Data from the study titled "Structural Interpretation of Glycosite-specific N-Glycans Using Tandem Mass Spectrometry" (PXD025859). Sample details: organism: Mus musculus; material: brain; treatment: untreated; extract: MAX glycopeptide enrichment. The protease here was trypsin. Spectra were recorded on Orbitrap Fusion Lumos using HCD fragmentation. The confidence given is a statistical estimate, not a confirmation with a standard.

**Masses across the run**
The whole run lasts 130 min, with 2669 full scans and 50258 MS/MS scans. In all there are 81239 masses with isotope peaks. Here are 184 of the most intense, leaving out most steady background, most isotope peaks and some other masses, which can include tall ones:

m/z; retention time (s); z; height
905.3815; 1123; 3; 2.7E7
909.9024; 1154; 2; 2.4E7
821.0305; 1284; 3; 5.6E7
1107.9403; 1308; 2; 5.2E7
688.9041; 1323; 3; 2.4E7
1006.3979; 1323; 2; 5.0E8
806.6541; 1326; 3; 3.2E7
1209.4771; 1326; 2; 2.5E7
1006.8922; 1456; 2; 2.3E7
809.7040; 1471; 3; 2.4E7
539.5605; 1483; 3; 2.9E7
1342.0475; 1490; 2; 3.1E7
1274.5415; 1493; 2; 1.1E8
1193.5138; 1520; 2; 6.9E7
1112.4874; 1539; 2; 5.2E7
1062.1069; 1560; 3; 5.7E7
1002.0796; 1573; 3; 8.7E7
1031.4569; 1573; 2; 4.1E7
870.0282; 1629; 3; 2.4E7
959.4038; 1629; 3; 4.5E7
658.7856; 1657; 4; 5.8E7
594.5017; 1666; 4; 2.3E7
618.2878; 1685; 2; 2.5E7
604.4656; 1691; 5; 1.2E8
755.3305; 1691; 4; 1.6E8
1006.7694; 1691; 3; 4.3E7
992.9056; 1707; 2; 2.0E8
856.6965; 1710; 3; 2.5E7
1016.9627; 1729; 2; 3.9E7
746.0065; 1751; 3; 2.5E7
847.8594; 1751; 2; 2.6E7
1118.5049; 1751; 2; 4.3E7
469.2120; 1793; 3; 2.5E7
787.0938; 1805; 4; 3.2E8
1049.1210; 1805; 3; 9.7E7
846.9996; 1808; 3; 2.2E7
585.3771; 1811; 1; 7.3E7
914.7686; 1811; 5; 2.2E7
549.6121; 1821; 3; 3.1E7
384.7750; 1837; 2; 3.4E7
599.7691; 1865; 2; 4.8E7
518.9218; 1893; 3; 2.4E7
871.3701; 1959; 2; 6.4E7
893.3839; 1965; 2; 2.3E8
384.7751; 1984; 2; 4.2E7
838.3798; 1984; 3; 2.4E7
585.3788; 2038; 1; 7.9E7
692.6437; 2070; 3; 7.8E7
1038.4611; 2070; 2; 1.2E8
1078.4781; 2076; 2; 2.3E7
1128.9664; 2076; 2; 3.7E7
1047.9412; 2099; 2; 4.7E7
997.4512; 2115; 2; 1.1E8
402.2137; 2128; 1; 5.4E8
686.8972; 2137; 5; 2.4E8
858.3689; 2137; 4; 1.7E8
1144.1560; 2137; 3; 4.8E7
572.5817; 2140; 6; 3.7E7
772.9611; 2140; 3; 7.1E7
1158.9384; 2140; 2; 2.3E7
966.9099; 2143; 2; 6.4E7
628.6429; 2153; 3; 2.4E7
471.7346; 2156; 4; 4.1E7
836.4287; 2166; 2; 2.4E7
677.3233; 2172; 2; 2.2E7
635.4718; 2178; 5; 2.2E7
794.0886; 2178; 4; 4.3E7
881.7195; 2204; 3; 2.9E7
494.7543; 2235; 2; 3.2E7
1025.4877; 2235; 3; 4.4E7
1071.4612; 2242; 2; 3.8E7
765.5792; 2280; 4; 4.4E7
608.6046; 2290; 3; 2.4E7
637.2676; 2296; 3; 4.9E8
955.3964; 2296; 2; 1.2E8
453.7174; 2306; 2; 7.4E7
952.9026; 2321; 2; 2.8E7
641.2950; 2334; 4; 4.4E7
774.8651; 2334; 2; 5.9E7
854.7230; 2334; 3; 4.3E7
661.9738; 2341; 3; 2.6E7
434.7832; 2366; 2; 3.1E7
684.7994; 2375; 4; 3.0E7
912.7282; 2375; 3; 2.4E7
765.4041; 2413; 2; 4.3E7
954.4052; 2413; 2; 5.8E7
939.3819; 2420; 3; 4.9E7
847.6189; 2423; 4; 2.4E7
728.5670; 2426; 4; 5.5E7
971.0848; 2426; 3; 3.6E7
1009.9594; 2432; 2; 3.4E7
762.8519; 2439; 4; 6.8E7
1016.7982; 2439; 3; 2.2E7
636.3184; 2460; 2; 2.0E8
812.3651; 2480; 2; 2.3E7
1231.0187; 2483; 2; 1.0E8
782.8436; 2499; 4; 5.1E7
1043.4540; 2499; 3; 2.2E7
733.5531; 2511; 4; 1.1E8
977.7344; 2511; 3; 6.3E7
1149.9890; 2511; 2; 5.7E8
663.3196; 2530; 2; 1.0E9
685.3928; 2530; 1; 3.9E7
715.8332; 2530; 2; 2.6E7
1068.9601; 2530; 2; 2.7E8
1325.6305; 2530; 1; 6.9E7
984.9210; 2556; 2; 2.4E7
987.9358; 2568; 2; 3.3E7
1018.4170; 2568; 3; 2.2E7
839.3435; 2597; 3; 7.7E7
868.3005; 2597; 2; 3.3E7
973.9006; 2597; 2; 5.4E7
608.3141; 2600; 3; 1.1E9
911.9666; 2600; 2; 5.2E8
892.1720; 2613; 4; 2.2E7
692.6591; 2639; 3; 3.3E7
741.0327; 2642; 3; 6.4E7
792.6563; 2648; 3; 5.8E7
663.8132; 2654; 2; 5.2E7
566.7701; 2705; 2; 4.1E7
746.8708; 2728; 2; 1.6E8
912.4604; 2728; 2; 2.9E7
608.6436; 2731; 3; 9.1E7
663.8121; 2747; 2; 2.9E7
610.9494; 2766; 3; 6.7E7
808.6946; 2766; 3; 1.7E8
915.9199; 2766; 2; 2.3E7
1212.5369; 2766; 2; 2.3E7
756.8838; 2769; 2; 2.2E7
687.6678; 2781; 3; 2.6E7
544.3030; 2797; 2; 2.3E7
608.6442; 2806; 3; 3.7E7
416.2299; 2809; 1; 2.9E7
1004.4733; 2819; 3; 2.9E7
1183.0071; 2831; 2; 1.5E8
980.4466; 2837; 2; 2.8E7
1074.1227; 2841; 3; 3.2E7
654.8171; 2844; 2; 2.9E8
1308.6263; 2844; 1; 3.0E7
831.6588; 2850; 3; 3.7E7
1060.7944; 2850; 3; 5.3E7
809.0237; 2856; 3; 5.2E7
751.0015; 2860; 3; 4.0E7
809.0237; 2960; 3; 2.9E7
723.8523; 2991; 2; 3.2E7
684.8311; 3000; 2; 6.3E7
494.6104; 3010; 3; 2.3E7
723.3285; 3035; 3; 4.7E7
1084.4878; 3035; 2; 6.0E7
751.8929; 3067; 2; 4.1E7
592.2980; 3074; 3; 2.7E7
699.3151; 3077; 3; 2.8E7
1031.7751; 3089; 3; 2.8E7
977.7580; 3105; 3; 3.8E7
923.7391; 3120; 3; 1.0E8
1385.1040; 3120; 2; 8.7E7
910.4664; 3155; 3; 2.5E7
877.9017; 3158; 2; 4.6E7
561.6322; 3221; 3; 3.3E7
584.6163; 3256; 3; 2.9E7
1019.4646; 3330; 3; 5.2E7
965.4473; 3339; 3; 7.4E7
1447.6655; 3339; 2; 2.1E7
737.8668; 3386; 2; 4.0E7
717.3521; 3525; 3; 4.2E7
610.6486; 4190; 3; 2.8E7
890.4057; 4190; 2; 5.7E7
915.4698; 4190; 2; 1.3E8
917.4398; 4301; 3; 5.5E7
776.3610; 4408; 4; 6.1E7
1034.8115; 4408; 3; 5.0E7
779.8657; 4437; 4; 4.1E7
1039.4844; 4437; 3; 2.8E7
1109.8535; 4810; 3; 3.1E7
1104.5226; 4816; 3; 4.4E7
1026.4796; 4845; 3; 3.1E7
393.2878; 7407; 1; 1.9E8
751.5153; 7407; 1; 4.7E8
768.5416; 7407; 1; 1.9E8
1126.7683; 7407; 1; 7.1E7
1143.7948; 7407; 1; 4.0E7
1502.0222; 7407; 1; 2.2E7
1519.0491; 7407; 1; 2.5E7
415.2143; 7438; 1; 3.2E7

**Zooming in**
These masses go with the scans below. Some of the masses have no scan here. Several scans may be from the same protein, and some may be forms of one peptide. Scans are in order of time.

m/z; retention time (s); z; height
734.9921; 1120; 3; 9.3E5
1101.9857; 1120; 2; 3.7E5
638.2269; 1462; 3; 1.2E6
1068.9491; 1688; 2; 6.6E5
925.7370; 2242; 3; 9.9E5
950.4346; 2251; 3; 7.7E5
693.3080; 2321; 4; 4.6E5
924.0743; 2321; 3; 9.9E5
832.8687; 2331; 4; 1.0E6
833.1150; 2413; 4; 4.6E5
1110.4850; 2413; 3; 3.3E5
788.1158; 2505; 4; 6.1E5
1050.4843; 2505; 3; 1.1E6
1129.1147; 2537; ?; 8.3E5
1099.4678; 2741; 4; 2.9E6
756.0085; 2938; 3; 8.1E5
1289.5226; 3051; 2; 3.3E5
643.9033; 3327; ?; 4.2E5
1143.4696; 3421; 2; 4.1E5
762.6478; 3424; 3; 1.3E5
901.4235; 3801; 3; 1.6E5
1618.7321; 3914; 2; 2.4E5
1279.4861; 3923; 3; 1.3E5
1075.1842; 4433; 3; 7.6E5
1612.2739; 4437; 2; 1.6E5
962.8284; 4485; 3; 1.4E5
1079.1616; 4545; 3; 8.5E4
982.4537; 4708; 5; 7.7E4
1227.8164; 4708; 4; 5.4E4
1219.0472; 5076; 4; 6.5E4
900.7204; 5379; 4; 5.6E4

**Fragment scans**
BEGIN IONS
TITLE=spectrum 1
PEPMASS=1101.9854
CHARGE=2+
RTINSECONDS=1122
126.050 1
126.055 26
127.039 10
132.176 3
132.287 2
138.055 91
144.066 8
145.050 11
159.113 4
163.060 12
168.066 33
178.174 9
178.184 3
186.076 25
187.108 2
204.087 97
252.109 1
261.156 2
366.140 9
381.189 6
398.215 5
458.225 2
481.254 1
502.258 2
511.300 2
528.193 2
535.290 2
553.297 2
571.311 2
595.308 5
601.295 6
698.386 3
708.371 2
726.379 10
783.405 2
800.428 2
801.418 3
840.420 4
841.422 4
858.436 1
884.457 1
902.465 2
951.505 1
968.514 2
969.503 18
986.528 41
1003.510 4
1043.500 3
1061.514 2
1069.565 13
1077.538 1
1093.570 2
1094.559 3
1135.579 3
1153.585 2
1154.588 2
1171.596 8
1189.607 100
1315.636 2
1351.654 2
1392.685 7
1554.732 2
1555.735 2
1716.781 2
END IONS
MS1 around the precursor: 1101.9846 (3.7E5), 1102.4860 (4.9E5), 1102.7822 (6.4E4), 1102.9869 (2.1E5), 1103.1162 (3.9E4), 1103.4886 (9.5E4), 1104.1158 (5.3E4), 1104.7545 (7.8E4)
Putative peptide: SVTTSLHN[Glycan:HexNAc2Hex5]K
Assignment confidence: probable
Source protein: Sortilin-related receptor (Sorl1, O88307)
Explained peaks: 138.06 -> HexNAc fragment, 144.07 -> HexNAc fragment, 159.11 -> a2, 168.07 -> HexNAc-2H2O, 186.08 -> HexNAc-H2O, 187.11 -> b2, 204.09 -> HexNAc, 252.11 -> internal-HN, 261.16 -> y2, 366.14 -> HexHexNAc, 381.19 -> y3-NH3, 398.22 -> y3, 458.23 -> b5-H2O, 511.30 -> y4, 528.19 -> Hex2HexNAc, 571.31 -> b6-H2O, 595.31 -> Y1^2+, 698.39 -> a7, 708.37 -> b7-H2O, 726.38 -> b7, 783.41 -> y7-NH3, 800.43 -> y7, 840.42 -> b8, 986.53 -> Y0, 1189.61 -> Y1, 1392.69 -> Y2, 1554.73 -> Y3, 1555.74 -> Y3 iso1, 1716.78 -> Y4

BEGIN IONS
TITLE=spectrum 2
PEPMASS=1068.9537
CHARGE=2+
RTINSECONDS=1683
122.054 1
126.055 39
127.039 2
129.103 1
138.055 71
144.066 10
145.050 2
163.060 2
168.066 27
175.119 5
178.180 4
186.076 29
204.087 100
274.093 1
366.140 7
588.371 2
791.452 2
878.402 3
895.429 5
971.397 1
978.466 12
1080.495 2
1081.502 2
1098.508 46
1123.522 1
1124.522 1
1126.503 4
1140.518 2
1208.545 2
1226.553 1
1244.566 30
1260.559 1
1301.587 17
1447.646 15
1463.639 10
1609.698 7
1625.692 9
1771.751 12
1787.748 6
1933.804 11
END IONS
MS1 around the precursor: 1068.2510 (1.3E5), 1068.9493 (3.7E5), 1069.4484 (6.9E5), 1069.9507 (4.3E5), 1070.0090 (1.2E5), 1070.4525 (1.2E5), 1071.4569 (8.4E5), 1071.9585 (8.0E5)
Putative peptide: no peptide assigned

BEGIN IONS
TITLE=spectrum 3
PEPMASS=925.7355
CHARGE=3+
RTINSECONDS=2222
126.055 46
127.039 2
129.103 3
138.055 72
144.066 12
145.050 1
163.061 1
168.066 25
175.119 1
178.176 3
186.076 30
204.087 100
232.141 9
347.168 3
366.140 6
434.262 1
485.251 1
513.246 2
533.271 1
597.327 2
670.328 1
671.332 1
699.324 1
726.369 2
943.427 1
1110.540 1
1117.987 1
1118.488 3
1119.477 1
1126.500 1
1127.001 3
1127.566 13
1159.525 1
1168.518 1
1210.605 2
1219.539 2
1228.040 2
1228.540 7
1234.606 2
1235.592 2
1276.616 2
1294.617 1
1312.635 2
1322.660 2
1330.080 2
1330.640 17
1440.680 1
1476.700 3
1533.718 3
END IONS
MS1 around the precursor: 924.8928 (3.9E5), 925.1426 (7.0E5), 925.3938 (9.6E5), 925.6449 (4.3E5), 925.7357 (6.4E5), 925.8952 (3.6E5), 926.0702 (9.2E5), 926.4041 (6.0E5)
Putative peptide: NSTVEYSLSK plus an N-glycan near 1648 Da; its composition is open
Assignment confidence: probable
Source protein: Sortilin-related receptor (Sorl1, O88307)
Explained peaks: 129.10 -> y1-H2O, 138.06 -> HexNAc fragment, 144.07 -> HexNAc fragment, 168.07 -> HexNAc-2H2O, 186.08 -> HexNAc-H2O, 204.09 -> HexNAc, 366.14 -> HexHexNAc, 434.26 -> y4, 597.33 -> y5, 726.37 -> y6, 1127.57 -> Y0, 1330.64 -> Y1, 1476.70 -> Y1+Fuc, 1533.72 -> Y2

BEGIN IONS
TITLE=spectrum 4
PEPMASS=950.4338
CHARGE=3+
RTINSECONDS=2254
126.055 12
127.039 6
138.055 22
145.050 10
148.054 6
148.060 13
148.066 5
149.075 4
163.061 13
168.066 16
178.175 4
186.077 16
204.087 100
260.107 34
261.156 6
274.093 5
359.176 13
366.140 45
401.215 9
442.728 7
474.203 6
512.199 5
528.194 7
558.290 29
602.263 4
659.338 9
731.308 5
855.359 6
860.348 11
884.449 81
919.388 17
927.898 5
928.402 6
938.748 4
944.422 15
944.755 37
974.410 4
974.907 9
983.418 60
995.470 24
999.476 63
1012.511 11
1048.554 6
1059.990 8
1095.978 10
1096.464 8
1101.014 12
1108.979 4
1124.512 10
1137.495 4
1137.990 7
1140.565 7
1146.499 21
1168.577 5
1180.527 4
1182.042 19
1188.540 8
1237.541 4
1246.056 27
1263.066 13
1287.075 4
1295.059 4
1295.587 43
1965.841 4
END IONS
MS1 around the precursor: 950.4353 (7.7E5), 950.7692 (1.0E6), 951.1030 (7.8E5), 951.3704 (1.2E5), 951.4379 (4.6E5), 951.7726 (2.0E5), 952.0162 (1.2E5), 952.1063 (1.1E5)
Putative peptide: MQVDQEEPHTEEQQQQPQTPAENK
Assignment confidence: secure
Source protein: Heat shock 70 kDa protein 4 (Hspa4, Q61316)
Explained peaks: 260.11 -> b2, 261.16 -> y2, 359.18 -> b3, 442.73 -> y8^2+, 474.20 -> b4, 558.29 -> y5, 602.26 -> b5, 659.34 -> y6, 731.31 -> b6, 855.36 -> b14^2+, 860.35 -> b7, 884.45 -> y8, 919.39 -> b15^2+, 944.42 -> precursor-H2O^3+, 944.76 -> precursor-NH3^3+, 974.41 -> b16-H2O^2+, 974.91 -> b16-NH3^2+, 983.42 -> b16^2+, 995.47 -> y17^2+, 1012.51 -> y9, 1059.99 -> y18^2+, 1095.98 -> b18^2+, 1124.51 -> y19^2+, 1137.50 -> b19-H2O^2+, 1137.99 -> b19-NH3^2+, 1140.57 -> y10, 1146.50 -> b19^2+, 1188.54 -> y20^2+, 1237.54 -> y21-NH3^2+, 1246.06 -> y21^2+, 1287.08 -> y22-NH3^2+, 1295.06 -> b22^2+, 1295.59 -> y22^2+, 1965.84 -> b16

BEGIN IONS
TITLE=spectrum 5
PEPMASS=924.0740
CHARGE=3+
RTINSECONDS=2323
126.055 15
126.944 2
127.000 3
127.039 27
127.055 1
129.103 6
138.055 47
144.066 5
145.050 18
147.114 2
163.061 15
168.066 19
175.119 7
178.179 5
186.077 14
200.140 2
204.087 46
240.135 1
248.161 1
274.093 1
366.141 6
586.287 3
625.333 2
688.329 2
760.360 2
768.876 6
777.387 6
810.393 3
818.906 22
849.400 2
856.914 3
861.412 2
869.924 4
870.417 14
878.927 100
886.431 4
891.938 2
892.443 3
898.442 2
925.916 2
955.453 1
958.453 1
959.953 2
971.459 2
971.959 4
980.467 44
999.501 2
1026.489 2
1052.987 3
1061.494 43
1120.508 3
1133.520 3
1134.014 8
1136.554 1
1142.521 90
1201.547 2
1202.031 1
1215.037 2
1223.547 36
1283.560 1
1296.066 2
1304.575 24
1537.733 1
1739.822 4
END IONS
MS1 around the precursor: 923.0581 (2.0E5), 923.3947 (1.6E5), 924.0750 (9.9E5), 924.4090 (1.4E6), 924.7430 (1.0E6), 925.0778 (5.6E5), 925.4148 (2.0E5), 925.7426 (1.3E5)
Putative peptide: RFNHTC[Carbamidomethyl]LTFTTR plus an N-glycan near 1216 Da; its composition is open
Assignment confidence: probable
Source protein: Protein phosphatase 1 regulatory subunit 29 (Elfn2, Q68FM6)
Explained peaks: 138.06 -> HexNAc fragment, 144.07 -> HexNAc fragment, 168.07 -> HexNAc-2H2O, 175.12 -> y1, 186.08 -> HexNAc-H2O, 204.09 -> HexNAc, 366.14 -> HexHexNAc, 586.29 -> Y1^3+, 625.33 -> y5, 777.39 -> Y0^2+, 878.93 -> Y1^2+, 898.44 -> y7, 980.47 -> Y2^2+, 999.50 -> y8, 1061.49 -> Y3^2+, 1136.55 -> y9, 1142.52 -> Y4^2+, 1223.55 -> Y5^2+

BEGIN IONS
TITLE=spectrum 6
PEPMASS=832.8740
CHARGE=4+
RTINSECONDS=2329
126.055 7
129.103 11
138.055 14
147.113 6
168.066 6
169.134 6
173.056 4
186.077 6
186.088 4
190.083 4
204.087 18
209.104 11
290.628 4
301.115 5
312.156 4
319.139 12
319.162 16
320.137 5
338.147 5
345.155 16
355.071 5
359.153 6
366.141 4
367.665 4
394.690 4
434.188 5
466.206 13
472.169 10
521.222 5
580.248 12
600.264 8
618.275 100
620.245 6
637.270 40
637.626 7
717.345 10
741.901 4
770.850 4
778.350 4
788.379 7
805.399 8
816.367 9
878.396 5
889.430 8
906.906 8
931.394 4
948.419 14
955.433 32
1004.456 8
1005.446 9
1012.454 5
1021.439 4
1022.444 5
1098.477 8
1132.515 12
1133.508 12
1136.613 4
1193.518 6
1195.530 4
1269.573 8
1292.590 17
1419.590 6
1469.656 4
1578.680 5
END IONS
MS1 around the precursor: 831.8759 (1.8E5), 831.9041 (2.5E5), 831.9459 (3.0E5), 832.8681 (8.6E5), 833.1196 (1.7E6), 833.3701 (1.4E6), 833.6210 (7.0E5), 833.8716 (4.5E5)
Putative peptide: HAEQNGPVDGQGDNPGSQAAEHGADTAVPSDGDK
Assignment confidence: probable
Source protein: Heat shock 70 kDa protein 4 (Hspa4, Q61316)
Explained peaks: 129.10 -> y1-H2O, 147.11 -> y1, 173.06 -> internal-DG, 186.09 -> internal-GQ, 209.10 -> b2, 290.63 -> b5^2+, 301.12 -> internal-DGQ, 312.16 -> internal-PVD, 319.14 -> b6^2+, 319.16 -> y3, 320.14 -> b3-H2O, 338.15 -> b3, 359.15 -> b7-NH3^2+, 367.67 -> b7^2+, 394.69 -> y8^2+, 434.19 -> y4, 466.21 -> b4, 472.17 -> internal-PSDGD, 521.22 -> y5, 580.25 -> b5, 600.26 -> y6-H2O, 618.28 -> y6, 620.25 -> b6-NH3, 637.27 -> b6, 717.35 -> y7, 770.85 -> y16^2+, 788.38 -> y8, 816.37 -> b8-NH3, 878.40 -> y18^2+, 889.43 -> y9, 906.91 -> y19^2+, 931.39 -> b9-NH3, 948.42 -> b9, 955.43 -> y20^2+, 1004.46 -> y10, 1005.45 -> b10, 1012.45 -> y21^2+, 1021.44 -> b21-H2O^2+, 1098.48 -> y23^2+, 1132.52 -> y12, 1133.51 -> b11, 1269.57 -> y13, 1419.59 -> b14, 1469.66 -> y15

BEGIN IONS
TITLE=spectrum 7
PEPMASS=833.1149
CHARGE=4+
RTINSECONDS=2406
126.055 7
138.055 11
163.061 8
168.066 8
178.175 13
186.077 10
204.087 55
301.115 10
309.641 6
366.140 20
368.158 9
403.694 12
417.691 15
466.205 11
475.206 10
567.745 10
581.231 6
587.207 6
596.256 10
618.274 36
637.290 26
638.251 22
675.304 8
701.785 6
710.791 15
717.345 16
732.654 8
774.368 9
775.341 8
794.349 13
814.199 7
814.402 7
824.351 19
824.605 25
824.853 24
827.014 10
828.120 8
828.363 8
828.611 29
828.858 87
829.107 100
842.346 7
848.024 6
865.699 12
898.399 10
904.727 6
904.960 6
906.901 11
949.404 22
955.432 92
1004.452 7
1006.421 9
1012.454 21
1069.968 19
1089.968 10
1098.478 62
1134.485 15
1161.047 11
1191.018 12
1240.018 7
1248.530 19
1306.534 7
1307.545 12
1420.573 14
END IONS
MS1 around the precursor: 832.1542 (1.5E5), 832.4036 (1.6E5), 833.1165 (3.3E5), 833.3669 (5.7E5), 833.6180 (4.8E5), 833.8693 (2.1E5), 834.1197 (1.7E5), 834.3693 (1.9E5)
Relative to scan 6, the neutral mass is about 0.96 Da heavier. The peaks in common include that scan's b4, y6, y7, y10, y19^2+, y20^2+, y21^2+ and y23^2+. Moved by the same mass: scan 6's b9 to 949.40, b10 to 1006.42, b11 to 1134.49, b14 to 1420.57.
Putative peptide: HAEQN[Deamidated]GPVDGQGDNPGSQAAEHGADTAVPSDGDK
Assignment confidence: probable
Source protein: Heat shock 70 kDa protein 4 (Hspa4, Q61316)
Explained peaks: 301.12 -> internal-QN[Deamidated]G, 309.64 -> y6^2+, 368.16 -> b7^2+, 417.69 -> b8^2+, 466.21 -> b4, 475.21 -> b9^2+, 567.75 -> b11^2+, 581.23 -> b5, 596.26 -> b12^2+, 618.27 -> y6, 637.29 -> y20^3+, 638.25 -> b6, 675.30 -> y21^3+, 701.79 -> b14-H2O^2+, 710.79 -> b14^2+, 717.35 -> y7, 732.65 -> y23^3+, 775.34 -> y24^3+, 794.35 -> y25^3+, 828.61 -> precursor-H2O^4+, 828.86 -> precursor-NH3^4+, 829.11 -> precursor-NH3^4+ iso1, 848.02 -> b26^3+, 898.40 -> y19-NH3^2+, 904.73 -> b28^3+, 906.90 -> y19^2+, 949.40 -> b9, 955.43 -> y20^2+, 1004.45 -> y10, 1006.42 -> b10, 1012.45 -> y21^2+, 1069.97 -> y22^2+, 1089.97 -> y23-NH3^2+, 1098.48 -> y23^2+, 1134.49 -> b11, 1191.02 -> y25^2+, 1240.02 -> y26-NH3^2+, 1248.53 -> y26^2+, 1306.53 -> b13, 1420.57 -> b14

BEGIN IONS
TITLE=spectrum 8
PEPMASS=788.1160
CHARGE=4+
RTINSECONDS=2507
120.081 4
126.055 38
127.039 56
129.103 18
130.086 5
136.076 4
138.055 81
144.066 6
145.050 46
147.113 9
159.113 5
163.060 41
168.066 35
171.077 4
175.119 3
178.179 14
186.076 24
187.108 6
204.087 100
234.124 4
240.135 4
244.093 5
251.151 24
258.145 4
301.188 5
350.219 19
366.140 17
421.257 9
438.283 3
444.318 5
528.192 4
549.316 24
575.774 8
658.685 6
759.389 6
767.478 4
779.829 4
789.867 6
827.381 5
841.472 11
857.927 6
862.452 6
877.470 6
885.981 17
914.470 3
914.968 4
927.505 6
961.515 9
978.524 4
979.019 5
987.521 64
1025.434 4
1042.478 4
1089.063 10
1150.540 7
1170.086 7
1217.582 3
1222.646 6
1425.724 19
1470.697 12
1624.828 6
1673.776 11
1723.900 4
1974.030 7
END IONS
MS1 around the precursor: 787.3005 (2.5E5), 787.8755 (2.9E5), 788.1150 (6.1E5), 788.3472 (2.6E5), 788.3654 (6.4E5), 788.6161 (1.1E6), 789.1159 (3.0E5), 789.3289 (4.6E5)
Putative peptide: LHVAQPEN[Glycan:HexNAc2Hex6]DSHVALLK
Assignment confidence: probable
Source protein: GPI inositol-deacylase (Pgap1, Q3UUQ7)
Explained peaks: 129.10 -> y1-H2O, 130.09 -> y1-NH3, 138.06 -> HexNAc fragment, 144.07 -> HexNAc fragment, 147.11 -> y1, 168.07 -> HexNAc-2H2O, 186.08 -> HexNAc-H2O, 204.09 -> HexNAc, 244.09 -> internal-EN, 251.15 -> b2, 350.22 -> b3, 366.14 -> HexHexNAc, 421.26 -> b4, 444.32 -> y4, 528.19 -> Hex2HexNAc, 549.32 -> b5, 658.69 -> Y1^3+, 767.48 -> y7, 885.98 -> Y0^2+, 987.52 -> Y1^2+, 1089.06 -> Y2^2+, 1170.09 -> Y3^2+, 1222.65 -> y11, 1974.03 -> Y1

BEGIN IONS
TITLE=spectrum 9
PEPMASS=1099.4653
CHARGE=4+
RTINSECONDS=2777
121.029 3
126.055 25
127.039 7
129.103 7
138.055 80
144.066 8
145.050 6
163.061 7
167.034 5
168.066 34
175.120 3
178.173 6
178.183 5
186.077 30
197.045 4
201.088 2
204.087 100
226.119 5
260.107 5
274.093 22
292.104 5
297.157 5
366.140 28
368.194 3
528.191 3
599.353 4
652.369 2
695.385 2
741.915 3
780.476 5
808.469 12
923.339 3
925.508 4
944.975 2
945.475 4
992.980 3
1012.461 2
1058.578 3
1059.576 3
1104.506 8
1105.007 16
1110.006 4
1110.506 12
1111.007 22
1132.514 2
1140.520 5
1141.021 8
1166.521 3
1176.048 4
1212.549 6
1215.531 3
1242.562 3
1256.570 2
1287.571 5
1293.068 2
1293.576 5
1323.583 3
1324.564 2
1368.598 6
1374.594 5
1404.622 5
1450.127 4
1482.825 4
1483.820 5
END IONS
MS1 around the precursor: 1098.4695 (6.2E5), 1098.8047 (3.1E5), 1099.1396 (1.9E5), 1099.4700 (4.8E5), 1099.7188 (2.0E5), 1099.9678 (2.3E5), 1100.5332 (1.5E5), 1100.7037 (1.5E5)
Putative peptide: unassigned

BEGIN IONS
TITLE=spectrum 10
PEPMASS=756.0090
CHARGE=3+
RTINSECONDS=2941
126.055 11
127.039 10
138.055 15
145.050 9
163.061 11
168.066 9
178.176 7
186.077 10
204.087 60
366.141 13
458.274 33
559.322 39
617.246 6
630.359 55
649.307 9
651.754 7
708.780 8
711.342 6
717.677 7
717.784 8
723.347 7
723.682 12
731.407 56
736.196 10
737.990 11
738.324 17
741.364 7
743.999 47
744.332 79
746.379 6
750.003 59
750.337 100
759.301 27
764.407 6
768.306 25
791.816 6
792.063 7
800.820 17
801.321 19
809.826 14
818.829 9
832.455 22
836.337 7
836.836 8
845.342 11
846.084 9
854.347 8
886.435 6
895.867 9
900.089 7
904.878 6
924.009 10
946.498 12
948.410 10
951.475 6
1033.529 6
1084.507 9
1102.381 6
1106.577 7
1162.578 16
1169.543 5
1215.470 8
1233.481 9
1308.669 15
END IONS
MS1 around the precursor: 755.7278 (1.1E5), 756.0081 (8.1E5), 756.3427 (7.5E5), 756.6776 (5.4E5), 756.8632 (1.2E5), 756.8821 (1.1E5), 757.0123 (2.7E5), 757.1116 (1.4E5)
Putative peptide: EAGLS[Phospho]QSHDDLSNTTATPSVR
Assignment confidence: favoured
Could also be: EAGLSQS[Phospho]HDDLSNTTATPSVR (outside chance)
Source protein: Phospholipid transfer protein C2CD2L (C2cd2l, Q80X80)
Explained peaks (top candidate): 458.27 -> y4, 559.32 -> y5, 617.25 -> b11^2+, 630.36 -> y6, 651.75 -> b12-H2O^2+, 708.78 -> b13-H2O^2+, 717.78 -> b13^2+, 723.35 -> precursor-H3PO4^3+, 723.68 -> precursor-H3PO4^3+ iso1, 731.41 -> y7, 750.00 -> precursor-H2O^3+, 750.34 -> precursor-NH3^3+, 759.30 -> b14-H2O^2+, 768.31 -> b14^2+, 809.83 -> b15-H2O^2+, 818.83 -> b15^2+, 832.46 -> y8, 845.34 -> b16-H2O^2+, 854.35 -> b16^2+, 895.87 -> b17-H2O^2+, 904.88 -> b17^2+, 946.50 -> y9, 948.41 -> y17^2+, 1033.53 -> y10, 1102.38 -> b10-H2O, 1215.47 -> b11-H2O, 1233.48 -> b11

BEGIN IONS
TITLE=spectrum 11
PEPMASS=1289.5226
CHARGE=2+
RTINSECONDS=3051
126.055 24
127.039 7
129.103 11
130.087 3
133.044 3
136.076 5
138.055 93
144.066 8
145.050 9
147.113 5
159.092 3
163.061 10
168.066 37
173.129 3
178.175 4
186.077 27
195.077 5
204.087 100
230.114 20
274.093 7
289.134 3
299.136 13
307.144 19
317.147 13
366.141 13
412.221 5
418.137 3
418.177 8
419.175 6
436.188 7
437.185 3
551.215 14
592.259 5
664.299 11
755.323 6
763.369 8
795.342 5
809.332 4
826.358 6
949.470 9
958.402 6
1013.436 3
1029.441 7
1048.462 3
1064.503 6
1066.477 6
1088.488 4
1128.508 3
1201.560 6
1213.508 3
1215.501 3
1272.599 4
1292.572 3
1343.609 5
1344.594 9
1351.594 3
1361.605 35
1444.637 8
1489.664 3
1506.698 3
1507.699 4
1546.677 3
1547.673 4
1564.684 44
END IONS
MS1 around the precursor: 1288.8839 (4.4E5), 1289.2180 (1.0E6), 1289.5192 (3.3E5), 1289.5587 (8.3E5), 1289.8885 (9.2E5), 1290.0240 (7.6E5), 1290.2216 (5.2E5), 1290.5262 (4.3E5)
Putative peptide: WSYVAYN[Glycan:HexNAc2Hex5]ESDK
Assignment confidence: probable
Source protein: GPI inositol-deacylase (Pgap1, Q3UUQ7)
Explained peaks: 129.10 -> y1-H2O, 130.09 -> y1-NH3, 136.08 -> imm. Y, 138.06 -> HexNAc fragment, 144.07 -> HexNAc fragment, 147.11 -> y1, 159.09 -> imm. W, 168.07 -> HexNAc-2H2O, 186.08 -> HexNAc-H2O, 204.09 -> HexNAc, 366.14 -> HexHexNAc, 419.18 -> b3-H2O, 437.19 -> b3, 592.26 -> y5, 755.32 -> y6, 809.33 -> y7-NH3, 826.36 -> y7, 1013.44 -> b8, 1088.49 -> y9, 1215.50 -> b10, 1361.61 -> Y0, 1564.68 -> Y1

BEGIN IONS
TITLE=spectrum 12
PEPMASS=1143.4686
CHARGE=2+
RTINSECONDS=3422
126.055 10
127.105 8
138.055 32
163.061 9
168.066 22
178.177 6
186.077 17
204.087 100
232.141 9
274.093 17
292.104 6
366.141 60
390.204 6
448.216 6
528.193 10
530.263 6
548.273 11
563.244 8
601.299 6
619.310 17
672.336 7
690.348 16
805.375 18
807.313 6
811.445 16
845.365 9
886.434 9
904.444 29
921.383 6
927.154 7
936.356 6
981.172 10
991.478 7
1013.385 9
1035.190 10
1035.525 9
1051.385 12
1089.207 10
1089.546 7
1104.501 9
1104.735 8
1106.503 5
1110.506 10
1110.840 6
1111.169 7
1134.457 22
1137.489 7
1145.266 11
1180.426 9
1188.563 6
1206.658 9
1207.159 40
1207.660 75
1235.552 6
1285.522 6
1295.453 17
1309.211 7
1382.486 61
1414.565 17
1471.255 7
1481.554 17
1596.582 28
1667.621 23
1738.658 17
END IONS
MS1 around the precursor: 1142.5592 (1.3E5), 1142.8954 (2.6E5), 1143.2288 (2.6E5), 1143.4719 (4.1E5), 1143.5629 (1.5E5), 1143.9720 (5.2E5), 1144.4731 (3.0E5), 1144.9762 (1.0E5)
Putative peptide: FLESAAADVSDEDEDEDTDGR
Assignment confidence: secure
Source protein: Striatin (Strn, O55106)
Explained peaks: 232.14 -> y2, 390.20 -> b3, 448.22 -> y4, 530.26 -> b5-H2O, 548.27 -> b5, 563.24 -> y5, 601.30 -> b6-H2O, 619.31 -> b6, 672.34 -> b7-H2O, 690.35 -> b7, 805.38 -> b8, 807.31 -> y7, 886.43 -> b9-H2O, 904.44 -> b9, 936.36 -> y8, 991.48 -> b10, 1013.39 -> y19^2+, 1051.39 -> y9, 1106.50 -> b11, 1134.46 -> precursor-H2O^2+, 1180.43 -> y10, 1235.55 -> b12, 1295.45 -> y11, 1382.49 -> y12, 1481.55 -> y13, 1596.58 -> y14, 1667.62 -> y15, 1738.66 -> y16

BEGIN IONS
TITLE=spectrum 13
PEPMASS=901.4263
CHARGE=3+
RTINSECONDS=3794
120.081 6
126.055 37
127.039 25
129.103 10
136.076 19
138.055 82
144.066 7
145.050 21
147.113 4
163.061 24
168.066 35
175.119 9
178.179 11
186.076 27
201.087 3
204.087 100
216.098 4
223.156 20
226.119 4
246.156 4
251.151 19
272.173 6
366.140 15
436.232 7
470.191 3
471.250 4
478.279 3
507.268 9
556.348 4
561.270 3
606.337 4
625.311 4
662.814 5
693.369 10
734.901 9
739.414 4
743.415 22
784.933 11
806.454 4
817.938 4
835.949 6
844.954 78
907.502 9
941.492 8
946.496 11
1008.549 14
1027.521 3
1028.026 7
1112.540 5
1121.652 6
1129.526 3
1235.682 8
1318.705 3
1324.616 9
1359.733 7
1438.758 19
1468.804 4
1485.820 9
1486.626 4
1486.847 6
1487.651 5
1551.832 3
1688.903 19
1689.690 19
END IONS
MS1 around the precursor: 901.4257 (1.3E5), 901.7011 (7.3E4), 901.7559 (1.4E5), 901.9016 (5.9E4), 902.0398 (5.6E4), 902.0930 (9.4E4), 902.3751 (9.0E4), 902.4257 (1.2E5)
Putative peptide: HINLTTLSVAGGFR carrying about 1216 Da of N-glycan of unsettled composition
Assignment confidence: probable
Source protein: GPI inositol-deacylase (Pgap1, Q3UUQ7)
Explained peaks: 120.08 -> imm. F, 138.06 -> HexNAc fragment, 144.07 -> HexNAc fragment, 168.07 -> HexNAc-2H2O, 175.12 -> y1, 186.08 -> HexNAc-H2O, 204.09 -> HexNAc, 223.16 -> a2, 251.15 -> b2, 366.14 -> HexHexNAc, 436.23 -> y4, 478.28 -> b4, 507.27 -> y5, 606.34 -> y6, 693.37 -> y7, 743.42 -> Y0^2+, 806.45 -> y8, 844.95 -> Y1^2+, 907.50 -> y9, 946.50 -> Y2^2+, 1008.55 -> y10, 1027.52 -> Y3^2+, 1028.03 -> Y3^2+ iso1, 1235.68 -> y12, 1485.82 -> Y0, 1688.90 -> Y1

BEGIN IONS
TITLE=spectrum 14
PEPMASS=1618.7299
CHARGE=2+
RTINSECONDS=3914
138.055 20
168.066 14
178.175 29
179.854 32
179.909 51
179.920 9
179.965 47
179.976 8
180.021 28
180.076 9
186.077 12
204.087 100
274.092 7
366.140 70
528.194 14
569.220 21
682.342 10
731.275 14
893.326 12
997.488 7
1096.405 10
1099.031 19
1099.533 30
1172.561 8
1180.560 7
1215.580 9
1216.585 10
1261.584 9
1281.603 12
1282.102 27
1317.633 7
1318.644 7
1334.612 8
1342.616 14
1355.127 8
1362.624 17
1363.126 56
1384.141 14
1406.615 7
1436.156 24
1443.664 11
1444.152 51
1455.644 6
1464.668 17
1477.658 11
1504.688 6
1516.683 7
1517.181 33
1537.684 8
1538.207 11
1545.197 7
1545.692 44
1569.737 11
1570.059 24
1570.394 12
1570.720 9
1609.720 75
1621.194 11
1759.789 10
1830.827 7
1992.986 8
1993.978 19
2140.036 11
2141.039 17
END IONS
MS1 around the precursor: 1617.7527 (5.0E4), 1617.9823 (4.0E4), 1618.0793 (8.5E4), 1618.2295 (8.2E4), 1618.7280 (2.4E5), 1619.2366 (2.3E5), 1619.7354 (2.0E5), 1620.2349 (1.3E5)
Putative peptide: EHEHVVEC[Carbamidomethyl]ISWAPESSYSSISEATGSETK
Assignment confidence: uncertain
Source protein: Platelet-activating factor acetylhydrolase IB subunit beta (Pafah1b1, P63005), if the peptide is right
Explained peaks: 1342.62 -> y13-NH3, 1406.62 -> b11, 1477.66 -> b12, 1516.68 -> y15-NH3, 1545.20 -> y28-H2O^2+, 1609.72 -> precursor-H2O^2+, 1759.79 -> y17, 1830.83 -> y18

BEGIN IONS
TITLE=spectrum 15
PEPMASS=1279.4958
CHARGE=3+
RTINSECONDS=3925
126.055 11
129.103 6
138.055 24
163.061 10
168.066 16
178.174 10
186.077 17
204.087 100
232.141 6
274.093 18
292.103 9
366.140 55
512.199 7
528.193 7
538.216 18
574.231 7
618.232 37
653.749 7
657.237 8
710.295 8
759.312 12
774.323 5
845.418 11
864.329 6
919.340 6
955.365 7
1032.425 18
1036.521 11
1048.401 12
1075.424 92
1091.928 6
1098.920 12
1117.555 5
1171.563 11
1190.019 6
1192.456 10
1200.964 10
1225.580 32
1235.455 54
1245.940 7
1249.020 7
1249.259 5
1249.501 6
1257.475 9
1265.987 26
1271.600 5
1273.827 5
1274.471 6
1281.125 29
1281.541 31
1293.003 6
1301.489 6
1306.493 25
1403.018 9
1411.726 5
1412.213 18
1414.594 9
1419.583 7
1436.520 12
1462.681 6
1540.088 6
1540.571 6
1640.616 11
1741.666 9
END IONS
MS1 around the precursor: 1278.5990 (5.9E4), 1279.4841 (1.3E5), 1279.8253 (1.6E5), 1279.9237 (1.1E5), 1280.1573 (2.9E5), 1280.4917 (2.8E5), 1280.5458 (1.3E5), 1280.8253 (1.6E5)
Putative peptide: GQC[Carbamidomethyl]LDGQC[Carbamidomethyl]IC[Carbamidomethyl]DEGFTGEDC[Carbamidomethyl]SQLAC[Carbamidomethyl]PNDC[Carbamidomethyl]NDQGR
Assignment confidence: secure
Source protein: Tenascin (Tnc, Q80YX1)
Explained peaks: 232.14 -> y2, 538.22 -> y9^2+, 574.23 -> b5, 618.23 -> y10^2+, 653.75 -> y11^2+, 710.30 -> y12^2+, 759.31 -> b7, 774.32 -> y13^2+, 864.33 -> y7, 919.34 -> b8, 955.37 -> y16^2+, 1032.43 -> b9, 1048.40 -> y18^2+, 1075.42 -> y9, 1098.92 -> y19^2+, 1192.46 -> b10, 1200.96 -> y21^2+, 1235.46 -> y10, 1306.49 -> y11, 1403.02 -> y24^2+, 1419.58 -> y12, 1436.52 -> b12, 1640.62 -> b14, 1741.67 -> b15

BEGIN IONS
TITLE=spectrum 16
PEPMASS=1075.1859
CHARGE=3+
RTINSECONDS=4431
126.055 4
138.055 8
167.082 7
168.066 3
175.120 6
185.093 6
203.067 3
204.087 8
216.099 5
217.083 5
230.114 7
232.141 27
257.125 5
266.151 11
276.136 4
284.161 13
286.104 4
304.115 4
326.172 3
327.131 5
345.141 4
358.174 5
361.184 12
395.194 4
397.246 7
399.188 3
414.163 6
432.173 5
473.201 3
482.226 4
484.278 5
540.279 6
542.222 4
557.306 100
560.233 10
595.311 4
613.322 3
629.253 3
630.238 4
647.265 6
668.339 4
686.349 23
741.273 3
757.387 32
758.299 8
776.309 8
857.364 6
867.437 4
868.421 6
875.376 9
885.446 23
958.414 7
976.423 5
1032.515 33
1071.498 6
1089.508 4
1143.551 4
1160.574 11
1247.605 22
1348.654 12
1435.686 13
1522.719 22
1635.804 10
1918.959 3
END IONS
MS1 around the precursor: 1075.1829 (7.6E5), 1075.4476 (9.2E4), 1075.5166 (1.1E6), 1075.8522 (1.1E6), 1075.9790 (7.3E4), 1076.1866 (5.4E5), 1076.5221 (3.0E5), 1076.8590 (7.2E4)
Putative peptide: SDTQQSEVTLSEPSVLSSTSQFQAEPVEGR
Assignment confidence: secure
Source protein: Isoform 3 of Ankyrin-2 (Ank2, Q8C8R3-3) (or a close relative)
Explained peaks: 167.08 -> internal-PS-H2O, 175.12 -> y1, 185.09 -> internal-PS, 203.07 -> b2, 216.10 -> internal-QS, 217.08 -> internal-DT, 230.11 -> internal-TQ, 232.14 -> y2, 257.13 -> internal-QQ, 266.15 -> internal-PSV-H2O, 276.14 -> internal-QF, 284.16 -> internal-PSV, 286.10 -> b3-H2O, 304.12 -> b3, 326.17 -> internal-EPV, 327.13 -> internal-DTQ-H2O, 345.14 -> internal-DTQ, 358.17 -> internal-TQQ, 361.18 -> y3, 397.25 -> internal-PSVL, 414.16 -> b4-H2O, 432.17 -> b4, 473.20 -> internal-DTQQ, 484.28 -> internal-PSVLS, 540.28 -> y5-NH3, 542.22 -> b5-H2O, 557.31 -> y5, 560.23 -> b5, 629.25 -> b6-H2O, 630.24 -> b6-NH3, 647.27 -> b6, 668.34 -> y6-H2O, 686.35 -> y6, 757.39 -> y7, 758.30 -> b7-H2O, 776.31 -> b7, 857.36 -> b8-H2O, 867.44 -> y8-H2O, 868.42 -> y8-NH3, 875.38 -> b8, 885.45 -> y8, 958.41 -> b9-H2O, 976.42 -> b9, 1032.52 -> y9, 1071.50 -> b10-H2O, 1089.51 -> b10, 1143.55 -> y10-NH3, 1160.57 -> y10, 1247.61 -> y11, 1348.65 -> y12, 1435.69 -> y13, 1522.72 -> y14, 1635.80 -> y15, 1918.96 -> y18

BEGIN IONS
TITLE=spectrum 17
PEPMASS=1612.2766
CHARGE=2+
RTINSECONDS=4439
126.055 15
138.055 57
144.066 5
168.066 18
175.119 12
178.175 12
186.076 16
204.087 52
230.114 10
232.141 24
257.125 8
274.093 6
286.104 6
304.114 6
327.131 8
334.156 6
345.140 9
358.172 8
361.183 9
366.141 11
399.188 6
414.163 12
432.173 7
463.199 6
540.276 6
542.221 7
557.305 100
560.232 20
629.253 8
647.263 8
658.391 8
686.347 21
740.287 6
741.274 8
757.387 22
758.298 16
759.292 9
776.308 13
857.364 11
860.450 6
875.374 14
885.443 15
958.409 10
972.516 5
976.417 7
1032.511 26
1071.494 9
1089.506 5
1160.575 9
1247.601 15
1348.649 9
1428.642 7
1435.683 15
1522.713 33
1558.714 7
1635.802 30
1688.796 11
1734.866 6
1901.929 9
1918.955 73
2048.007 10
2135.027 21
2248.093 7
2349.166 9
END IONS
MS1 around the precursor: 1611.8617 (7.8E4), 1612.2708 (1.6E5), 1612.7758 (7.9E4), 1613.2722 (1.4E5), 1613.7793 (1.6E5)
The same neutral mass as scan 16, in a different charge state and at about the same time. Shared peaks include that scan's y9, y10, y11, y12, y13, y14, y15 and y18.
Putative peptide: SDTQQSEVTLSEPSVLSSTSQFQAEPVEGR
Assignment confidence: secure
Source protein: Isoform 3 of Ankyrin-2 (Ank2, Q8C8R3-3) (or a close relative)
Explained peaks: 175.12 -> y1, 230.11 -> internal-TQ, 232.14 -> y2, 257.13 -> internal-QQ, 286.10 -> b3-H2O, 304.11 -> b3, 327.13 -> internal-DTQ-H2O, 345.14 -> internal-DTQ, 358.17 -> internal-TQQ, 361.18 -> y3, 414.16 -> b4-H2O, 432.17 -> b4, 540.28 -> y5-NH3, 542.22 -> b5-H2O, 557.31 -> y5, 560.23 -> b5, 629.25 -> b6-H2O, 647.26 -> b6, 686.35 -> y6, 757.39 -> y7, 758.30 -> b7-H2O, 776.31 -> b7, 857.36 -> b8-H2O, 875.37 -> b8, 885.44 -> y8, 958.41 -> b9-H2O, 976.42 -> b9, 1032.51 -> y9, 1071.49 -> b10-H2O, 1089.51 -> b10, 1160.58 -> y10, 1247.60 -> y11, 1348.65 -> y12, 1435.68 -> y13, 1522.71 -> y14, 1635.80 -> y15, 1734.87 -> y16, 1901.93 -> y18-NH3, 1918.96 -> y18, 2048.01 -> y19, 2135.03 -> y20, 2248.09 -> y21, 2349.17 -> y22

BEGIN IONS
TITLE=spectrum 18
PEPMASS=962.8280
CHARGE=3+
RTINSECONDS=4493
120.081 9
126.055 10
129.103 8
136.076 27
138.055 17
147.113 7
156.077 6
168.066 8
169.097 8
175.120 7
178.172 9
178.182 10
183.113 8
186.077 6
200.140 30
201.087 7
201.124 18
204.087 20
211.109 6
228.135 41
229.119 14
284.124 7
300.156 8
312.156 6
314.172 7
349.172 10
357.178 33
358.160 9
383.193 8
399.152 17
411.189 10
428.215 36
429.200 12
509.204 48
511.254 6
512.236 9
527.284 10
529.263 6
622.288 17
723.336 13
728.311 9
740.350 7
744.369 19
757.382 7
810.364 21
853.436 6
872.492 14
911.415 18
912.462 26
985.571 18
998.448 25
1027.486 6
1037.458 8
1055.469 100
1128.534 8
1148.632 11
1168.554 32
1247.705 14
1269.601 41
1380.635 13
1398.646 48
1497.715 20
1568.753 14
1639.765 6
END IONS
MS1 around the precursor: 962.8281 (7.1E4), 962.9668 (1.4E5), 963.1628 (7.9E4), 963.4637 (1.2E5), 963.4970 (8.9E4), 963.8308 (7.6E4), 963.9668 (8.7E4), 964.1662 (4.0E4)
Putative peptide: KGSITSVQAIYVPADDLTDPAPATTFAH
Assignment confidence: probable
Source protein: ATP synthase F(1) complex catalytic subunit beta, mitochondrial (Atp5f1b, P56480)
Explained peaks: 120.08 -> imm. F, 136.08 -> imm. Y, 156.08 -> y1, 169.10 -> b2-NH3, 744.37 -> y7, 872.49 -> b9, 912.46 -> y9, 985.57 -> b10, 1027.49 -> y10, 1128.53 -> y11, 1148.63 -> b11, 1247.71 -> b12, 1639.77 -> y16

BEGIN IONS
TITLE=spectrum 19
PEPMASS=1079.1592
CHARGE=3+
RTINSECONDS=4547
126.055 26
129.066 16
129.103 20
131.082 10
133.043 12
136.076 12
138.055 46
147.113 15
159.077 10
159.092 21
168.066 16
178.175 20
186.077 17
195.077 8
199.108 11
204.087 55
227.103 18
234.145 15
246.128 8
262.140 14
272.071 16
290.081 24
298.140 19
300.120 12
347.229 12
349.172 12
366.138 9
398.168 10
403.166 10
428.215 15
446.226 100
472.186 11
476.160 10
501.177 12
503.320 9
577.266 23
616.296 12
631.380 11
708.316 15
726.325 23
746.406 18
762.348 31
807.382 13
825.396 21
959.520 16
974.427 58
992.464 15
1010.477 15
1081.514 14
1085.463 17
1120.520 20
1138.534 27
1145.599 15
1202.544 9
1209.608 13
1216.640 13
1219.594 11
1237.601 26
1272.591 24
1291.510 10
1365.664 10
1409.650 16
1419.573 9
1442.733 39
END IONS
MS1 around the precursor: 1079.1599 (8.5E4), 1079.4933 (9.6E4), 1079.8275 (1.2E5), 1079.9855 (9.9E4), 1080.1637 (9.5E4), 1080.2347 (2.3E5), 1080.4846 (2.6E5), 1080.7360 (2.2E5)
Putative peptide: SAGDGTDWEKEDQC[Carbamidomethyl]LTPEAWNVDQGVISK
Assignment confidence: probable
Source protein: Striatin (Strn, O55106)
Explained peaks: 129.10 -> y1-H2O, 131.08 -> a2, 133.04 -> imm. C(cam), 147.11 -> y1, 159.08 -> b2, 159.09 -> imm. W, 234.15 -> y2, 347.23 -> y3, 503.32 -> y5, 631.38 -> y6, 746.41 -> y7, 959.52 -> y9, 1145.60 -> y10, 1216.64 -> y11, 1291.51 -> b12, 1419.57 -> b13, 1442.73 -> y13

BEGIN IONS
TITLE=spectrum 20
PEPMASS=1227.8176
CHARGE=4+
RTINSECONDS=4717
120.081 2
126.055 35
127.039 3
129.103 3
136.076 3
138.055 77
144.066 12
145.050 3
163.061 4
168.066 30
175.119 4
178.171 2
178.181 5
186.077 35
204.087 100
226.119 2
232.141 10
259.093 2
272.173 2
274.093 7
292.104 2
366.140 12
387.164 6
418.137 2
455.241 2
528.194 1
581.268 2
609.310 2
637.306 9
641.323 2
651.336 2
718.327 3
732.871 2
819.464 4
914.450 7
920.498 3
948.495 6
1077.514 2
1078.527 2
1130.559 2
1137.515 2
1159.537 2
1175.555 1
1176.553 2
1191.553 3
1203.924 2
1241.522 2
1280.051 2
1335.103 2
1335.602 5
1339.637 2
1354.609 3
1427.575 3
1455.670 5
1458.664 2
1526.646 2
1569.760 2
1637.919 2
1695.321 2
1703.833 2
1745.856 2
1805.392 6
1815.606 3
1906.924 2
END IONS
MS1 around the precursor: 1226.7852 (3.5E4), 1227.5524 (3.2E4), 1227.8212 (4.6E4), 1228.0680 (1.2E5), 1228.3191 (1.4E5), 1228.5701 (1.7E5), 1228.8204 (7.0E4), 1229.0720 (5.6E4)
Putative peptide: RDDLHPTLPAGQYFLNITYNYPVHSFDGR carrying about 1502 Da of N-glycan of unsettled composition
Assignment confidence: probable
Source protein: Cell cycle control protein 50A (Tmem30a, Q8VEK0)
Explained peaks: 120.08 -> imm. F, 136.08 -> imm. Y, 138.06 -> HexNAc fragment, 144.07 -> HexNAc fragment, 168.07 -> HexNAc-2H2O, 175.12 -> y1, 186.08 -> HexNAc-H2O, 204.09 -> HexNAc, 226.12 -> internal-PAG, 232.14 -> y2, 366.14 -> HexHexNAc, 387.16 -> b3, 528.19 -> Hex2HexNAc, 581.27 -> y5, 609.31 -> a5, 637.31 -> b5, 651.34 -> b12^2+, 718.33 -> y6, 732.87 -> b13^2+, 914.45 -> y8, 920.50 -> a8, 948.50 -> b8, 1077.51 -> y9, 1191.55 -> y10, 1203.92 -> Y1^3+, 1354.61 -> y11, 1455.67 -> y12, 1703.83 -> Y0^2+, 1805.39 -> Y1^2+, 1906.92 -> Y2^2+

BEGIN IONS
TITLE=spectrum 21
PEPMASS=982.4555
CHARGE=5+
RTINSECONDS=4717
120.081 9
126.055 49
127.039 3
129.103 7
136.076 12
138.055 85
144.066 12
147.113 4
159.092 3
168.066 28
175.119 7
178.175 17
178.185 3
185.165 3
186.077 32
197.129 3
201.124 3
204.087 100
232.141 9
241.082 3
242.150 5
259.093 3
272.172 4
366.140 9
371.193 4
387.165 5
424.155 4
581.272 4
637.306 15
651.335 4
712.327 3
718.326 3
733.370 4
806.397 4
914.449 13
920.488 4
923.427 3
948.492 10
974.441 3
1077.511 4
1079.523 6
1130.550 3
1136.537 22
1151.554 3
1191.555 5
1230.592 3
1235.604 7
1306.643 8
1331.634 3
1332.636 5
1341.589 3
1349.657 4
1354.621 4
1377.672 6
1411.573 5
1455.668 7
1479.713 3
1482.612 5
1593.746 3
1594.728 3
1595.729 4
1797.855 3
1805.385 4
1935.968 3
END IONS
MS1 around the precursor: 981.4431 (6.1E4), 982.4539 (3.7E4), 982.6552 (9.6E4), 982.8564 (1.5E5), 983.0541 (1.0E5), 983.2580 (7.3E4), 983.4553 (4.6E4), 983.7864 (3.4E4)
Putative peptide: unknown

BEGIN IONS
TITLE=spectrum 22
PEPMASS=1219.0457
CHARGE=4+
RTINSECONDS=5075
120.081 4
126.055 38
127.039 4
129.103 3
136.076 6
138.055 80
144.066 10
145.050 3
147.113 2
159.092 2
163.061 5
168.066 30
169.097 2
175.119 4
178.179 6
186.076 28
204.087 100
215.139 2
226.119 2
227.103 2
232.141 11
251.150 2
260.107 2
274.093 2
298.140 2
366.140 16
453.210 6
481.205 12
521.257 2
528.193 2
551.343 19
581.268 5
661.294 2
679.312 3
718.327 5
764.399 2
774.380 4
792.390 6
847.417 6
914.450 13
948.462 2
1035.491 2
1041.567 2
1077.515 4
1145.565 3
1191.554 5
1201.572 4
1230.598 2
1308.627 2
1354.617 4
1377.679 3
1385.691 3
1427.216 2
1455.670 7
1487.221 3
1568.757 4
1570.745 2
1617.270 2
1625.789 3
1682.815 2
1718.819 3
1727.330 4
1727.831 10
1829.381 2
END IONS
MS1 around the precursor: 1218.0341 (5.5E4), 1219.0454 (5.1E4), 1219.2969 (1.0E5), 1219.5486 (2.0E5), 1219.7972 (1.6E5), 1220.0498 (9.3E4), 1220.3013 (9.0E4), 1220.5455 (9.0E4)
Putative peptide: DDLHPTLPAGQYFLN[Glycan:HexNAc4Hex5]ITYNYPVHSFDGR
Assignment confidence: probable
Source protein: Cell cycle control protein 50A (Tmem30a, Q8VEK0)
Explained peaks: 120.08 -> imm. F, 136.08 -> imm. Y, 138.06 -> HexNAc fragment, 144.07 -> HexNAc fragment, 168.07 -> HexNAc-2H2O, 169.10 -> internal-PA, 175.12 -> y1, 186.08 -> HexNAc-H2O, 204.09 -> HexNAc, 215.14 -> internal-TL, 226.12 -> internal-PAG, 232.14 -> y2, 251.15 -> internal-LH, 366.14 -> HexHexNAc, 453.21 -> a4, 481.21 -> b4, 528.19 -> Hex2HexNAc, 581.27 -> y5, 661.29 -> b6-H2O, 679.31 -> b6, 718.33 -> y6, 764.40 -> a7, 774.38 -> b7-H2O, 792.39 -> b7, 914.45 -> y8, 1077.52 -> y9, 1145.57 -> b11, 1191.55 -> y10, 1308.63 -> b12, 1354.62 -> y11, 1385.69 -> y24^2+, 1568.76 -> b14, 1625.79 -> Y0^2+, 1682.82 -> b15, 1727.33 -> Y1^2+, 1727.83 -> Y1^2+ iso1

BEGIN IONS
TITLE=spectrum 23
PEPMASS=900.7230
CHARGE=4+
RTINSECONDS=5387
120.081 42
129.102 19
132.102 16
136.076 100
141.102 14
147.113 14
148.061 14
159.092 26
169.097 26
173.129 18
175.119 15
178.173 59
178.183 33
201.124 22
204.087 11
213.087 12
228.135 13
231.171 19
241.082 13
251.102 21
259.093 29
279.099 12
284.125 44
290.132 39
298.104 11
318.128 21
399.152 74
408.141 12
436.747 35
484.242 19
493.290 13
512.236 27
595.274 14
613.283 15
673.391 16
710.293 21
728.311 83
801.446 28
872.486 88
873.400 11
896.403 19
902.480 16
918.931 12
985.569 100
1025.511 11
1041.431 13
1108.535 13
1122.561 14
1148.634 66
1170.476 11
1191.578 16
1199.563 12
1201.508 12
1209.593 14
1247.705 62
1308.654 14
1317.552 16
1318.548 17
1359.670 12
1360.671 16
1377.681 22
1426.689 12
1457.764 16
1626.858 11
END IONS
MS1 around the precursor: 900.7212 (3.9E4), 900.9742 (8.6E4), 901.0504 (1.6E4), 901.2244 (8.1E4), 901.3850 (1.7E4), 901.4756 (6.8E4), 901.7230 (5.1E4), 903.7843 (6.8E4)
Against scan 18, the neutral mass is about 713.40 Da heavier. The peaks in common include that scan's b9, b10, b11 and b12. Moved by the same mass: scan 18's y7 to 1457.76 (y14 here).
Putative peptide: KGSITSVQAIYVPADDLTDPAPATTFAHLDATTVL
Assignment confidence: probable
Source protein: ATP synthase F(1) complex catalytic subunit beta, mitochondrial (Atp5f1b, P56480)
Explained peaks: 120.08 -> imm. F, 132.10 -> y1, 136.08 -> imm. Y, 169.10 -> b2-NH3, 231.17 -> y2, 284.13 -> internal-PAD, 399.15 -> internal-PADD, 436.75 -> b9^2+, 493.29 -> b10^2+, 512.24 -> internal-PADDL, 613.28 -> internal-PADDLT, 673.39 -> b7, 801.45 -> b8, 872.49 -> b9, 985.57 -> b10, 1148.63 -> b11, 1247.71 -> b12, 1457.76 -> y14

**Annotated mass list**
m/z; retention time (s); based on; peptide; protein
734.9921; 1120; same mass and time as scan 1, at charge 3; SVTTSLHN[Glycan:HexNAc2Hex5]K; Sorl1
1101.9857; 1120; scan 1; SVTTSLHN[Glycan:HexNAc2Hex5]K; Sorl1
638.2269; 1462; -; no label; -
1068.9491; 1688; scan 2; no label; -
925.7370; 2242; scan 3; NSTVEYSLSK plus an N-glycan near 1648 Da; its composition is open; Sorl1
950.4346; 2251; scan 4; MQVDQEEPHTEEQQQQPQTPAENK; Hspa4
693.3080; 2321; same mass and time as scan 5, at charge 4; RFNHTC[Carbamidomethyl]LTFTTR with an N-glycan of about 1216 Da, composition not settled; Elfn2
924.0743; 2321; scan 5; RFNHTC[Carbamidomethyl]LTFTTR with an N-glycan of about 1216 Da, composition not settled; Elfn2
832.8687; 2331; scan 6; HAEQNGPVDGQGDNPGSQAAEHGADTAVPSDGDK; Hspa4
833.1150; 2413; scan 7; HAEQN[Deamidated]GPVDGQGDNPGSQAAEHGADTAVPSDGDK; Hspa4
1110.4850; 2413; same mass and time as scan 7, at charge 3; HAEQN[Deamidated]GPVDGQGDNPGSQAAEHGADTAVPSDGDK; Hspa4
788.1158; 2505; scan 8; LHVAQPEN[Glycan:HexNAc2Hex6]DSHVALLK; Pgap1
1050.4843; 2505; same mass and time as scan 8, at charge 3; LHVAQPEN[Glycan:HexNAc2Hex6]DSHVALLK; Pgap1
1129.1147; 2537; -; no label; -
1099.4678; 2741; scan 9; no label; -
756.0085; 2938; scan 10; EAGLS[Phospho]QSHDDLSNTTATPSVR (site uncertain); C2cd2l
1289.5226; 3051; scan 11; WSYVAYN[Glycan:HexNAc2Hex5]ESDK; Pgap1
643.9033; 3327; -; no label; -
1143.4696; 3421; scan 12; FLESAAADVSDEDEDEDTDGR; Strn
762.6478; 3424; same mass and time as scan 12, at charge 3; FLESAAADVSDEDEDEDTDGR; Strn
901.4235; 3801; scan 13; HINLTTLSVAGGFR plus an N-glycan near 1216 Da; its composition is open; Pgap1
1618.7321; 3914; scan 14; EHEHVVEC[Carbamidomethyl]ISWAPESSYSSISEATGSETK (uncertain); Pafah1b1, if the peptide is right
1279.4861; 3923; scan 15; GQC[Carbamidomethyl]LDGQC[Carbamidomethyl]IC[Carbamidomethyl]DEGFTGEDC[Carbamidomethyl]SQLAC[Carbamidomethyl]PNDC[Carbamidomethyl]NDQGR; Tnc
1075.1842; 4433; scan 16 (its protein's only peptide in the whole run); SDTQQSEVTLSEPSVLSSTSQFQAEPVEGR; Ank2 (or a close relative) (rests on one peptide)
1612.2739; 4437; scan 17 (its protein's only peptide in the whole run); SDTQQSEVTLSEPSVLSSTSQFQAEPVEGR; Ank2 (or a close relative) (rests on one peptide)
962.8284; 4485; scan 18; KGSITSVQAIYVPADDLTDPAPATTFAH; Atp5f1b
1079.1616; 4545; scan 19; SAGDGTDWEKEDQC[Carbamidomethyl]LTPEAWNVDQGVISK; Strn
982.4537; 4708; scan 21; no label; -
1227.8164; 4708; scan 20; RDDLHPTLPAGQYFLNITYNYPVHSFDGR carrying about 1502 Da of N-glycan of unsettled composition; Tmem30a
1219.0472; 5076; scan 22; DDLHPTLPAGQYFLN[Glycan:HexNAc4Hex5]ITYNYPVHSFDGR; Tmem30a
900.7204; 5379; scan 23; KGSITSVQAIYVPADDLTDPAPATTFAHLDATTVL; Atp5f1b

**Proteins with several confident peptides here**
- Scans 1 and 3: 2 peptides of Sortilin-related receptor (Sorl1, O88307). These scans cover residues 1888-1896 and 1987-1996 of its 2215 residues.
- Scans 4, 6 and 7: 2 peptides of Heat shock 70 kDa protein 4 (Hspa4, Q61316). These scans cover residues 522-545 and 800-833 of its 841 residues.
- Scans 8, 11 and 13: 3 peptides of GPI inositol-deacylase (Pgap1, Q3UUQ7). These scans cover residues 232-245, 357-367 and 551-566 of its 922 residues.
- Scans 12 and 19: 2 peptides of Striatin (Strn, O55106). These scans cover residues 236-256 and 303-331 of its 780 residues.
- Scans 18 and 23: 2 peptides of ATP synthase F(1) complex catalytic subunit beta, mitochondrial (Atp5f1b, P56480). These scans cover residues 351-385 of its 529 residues.
- Scans 20 and 22: 2 peptides of Cell cycle control protein 50A (Tmem30a, Q8VEK0). These scans cover residues 282-310 of its 364 residues.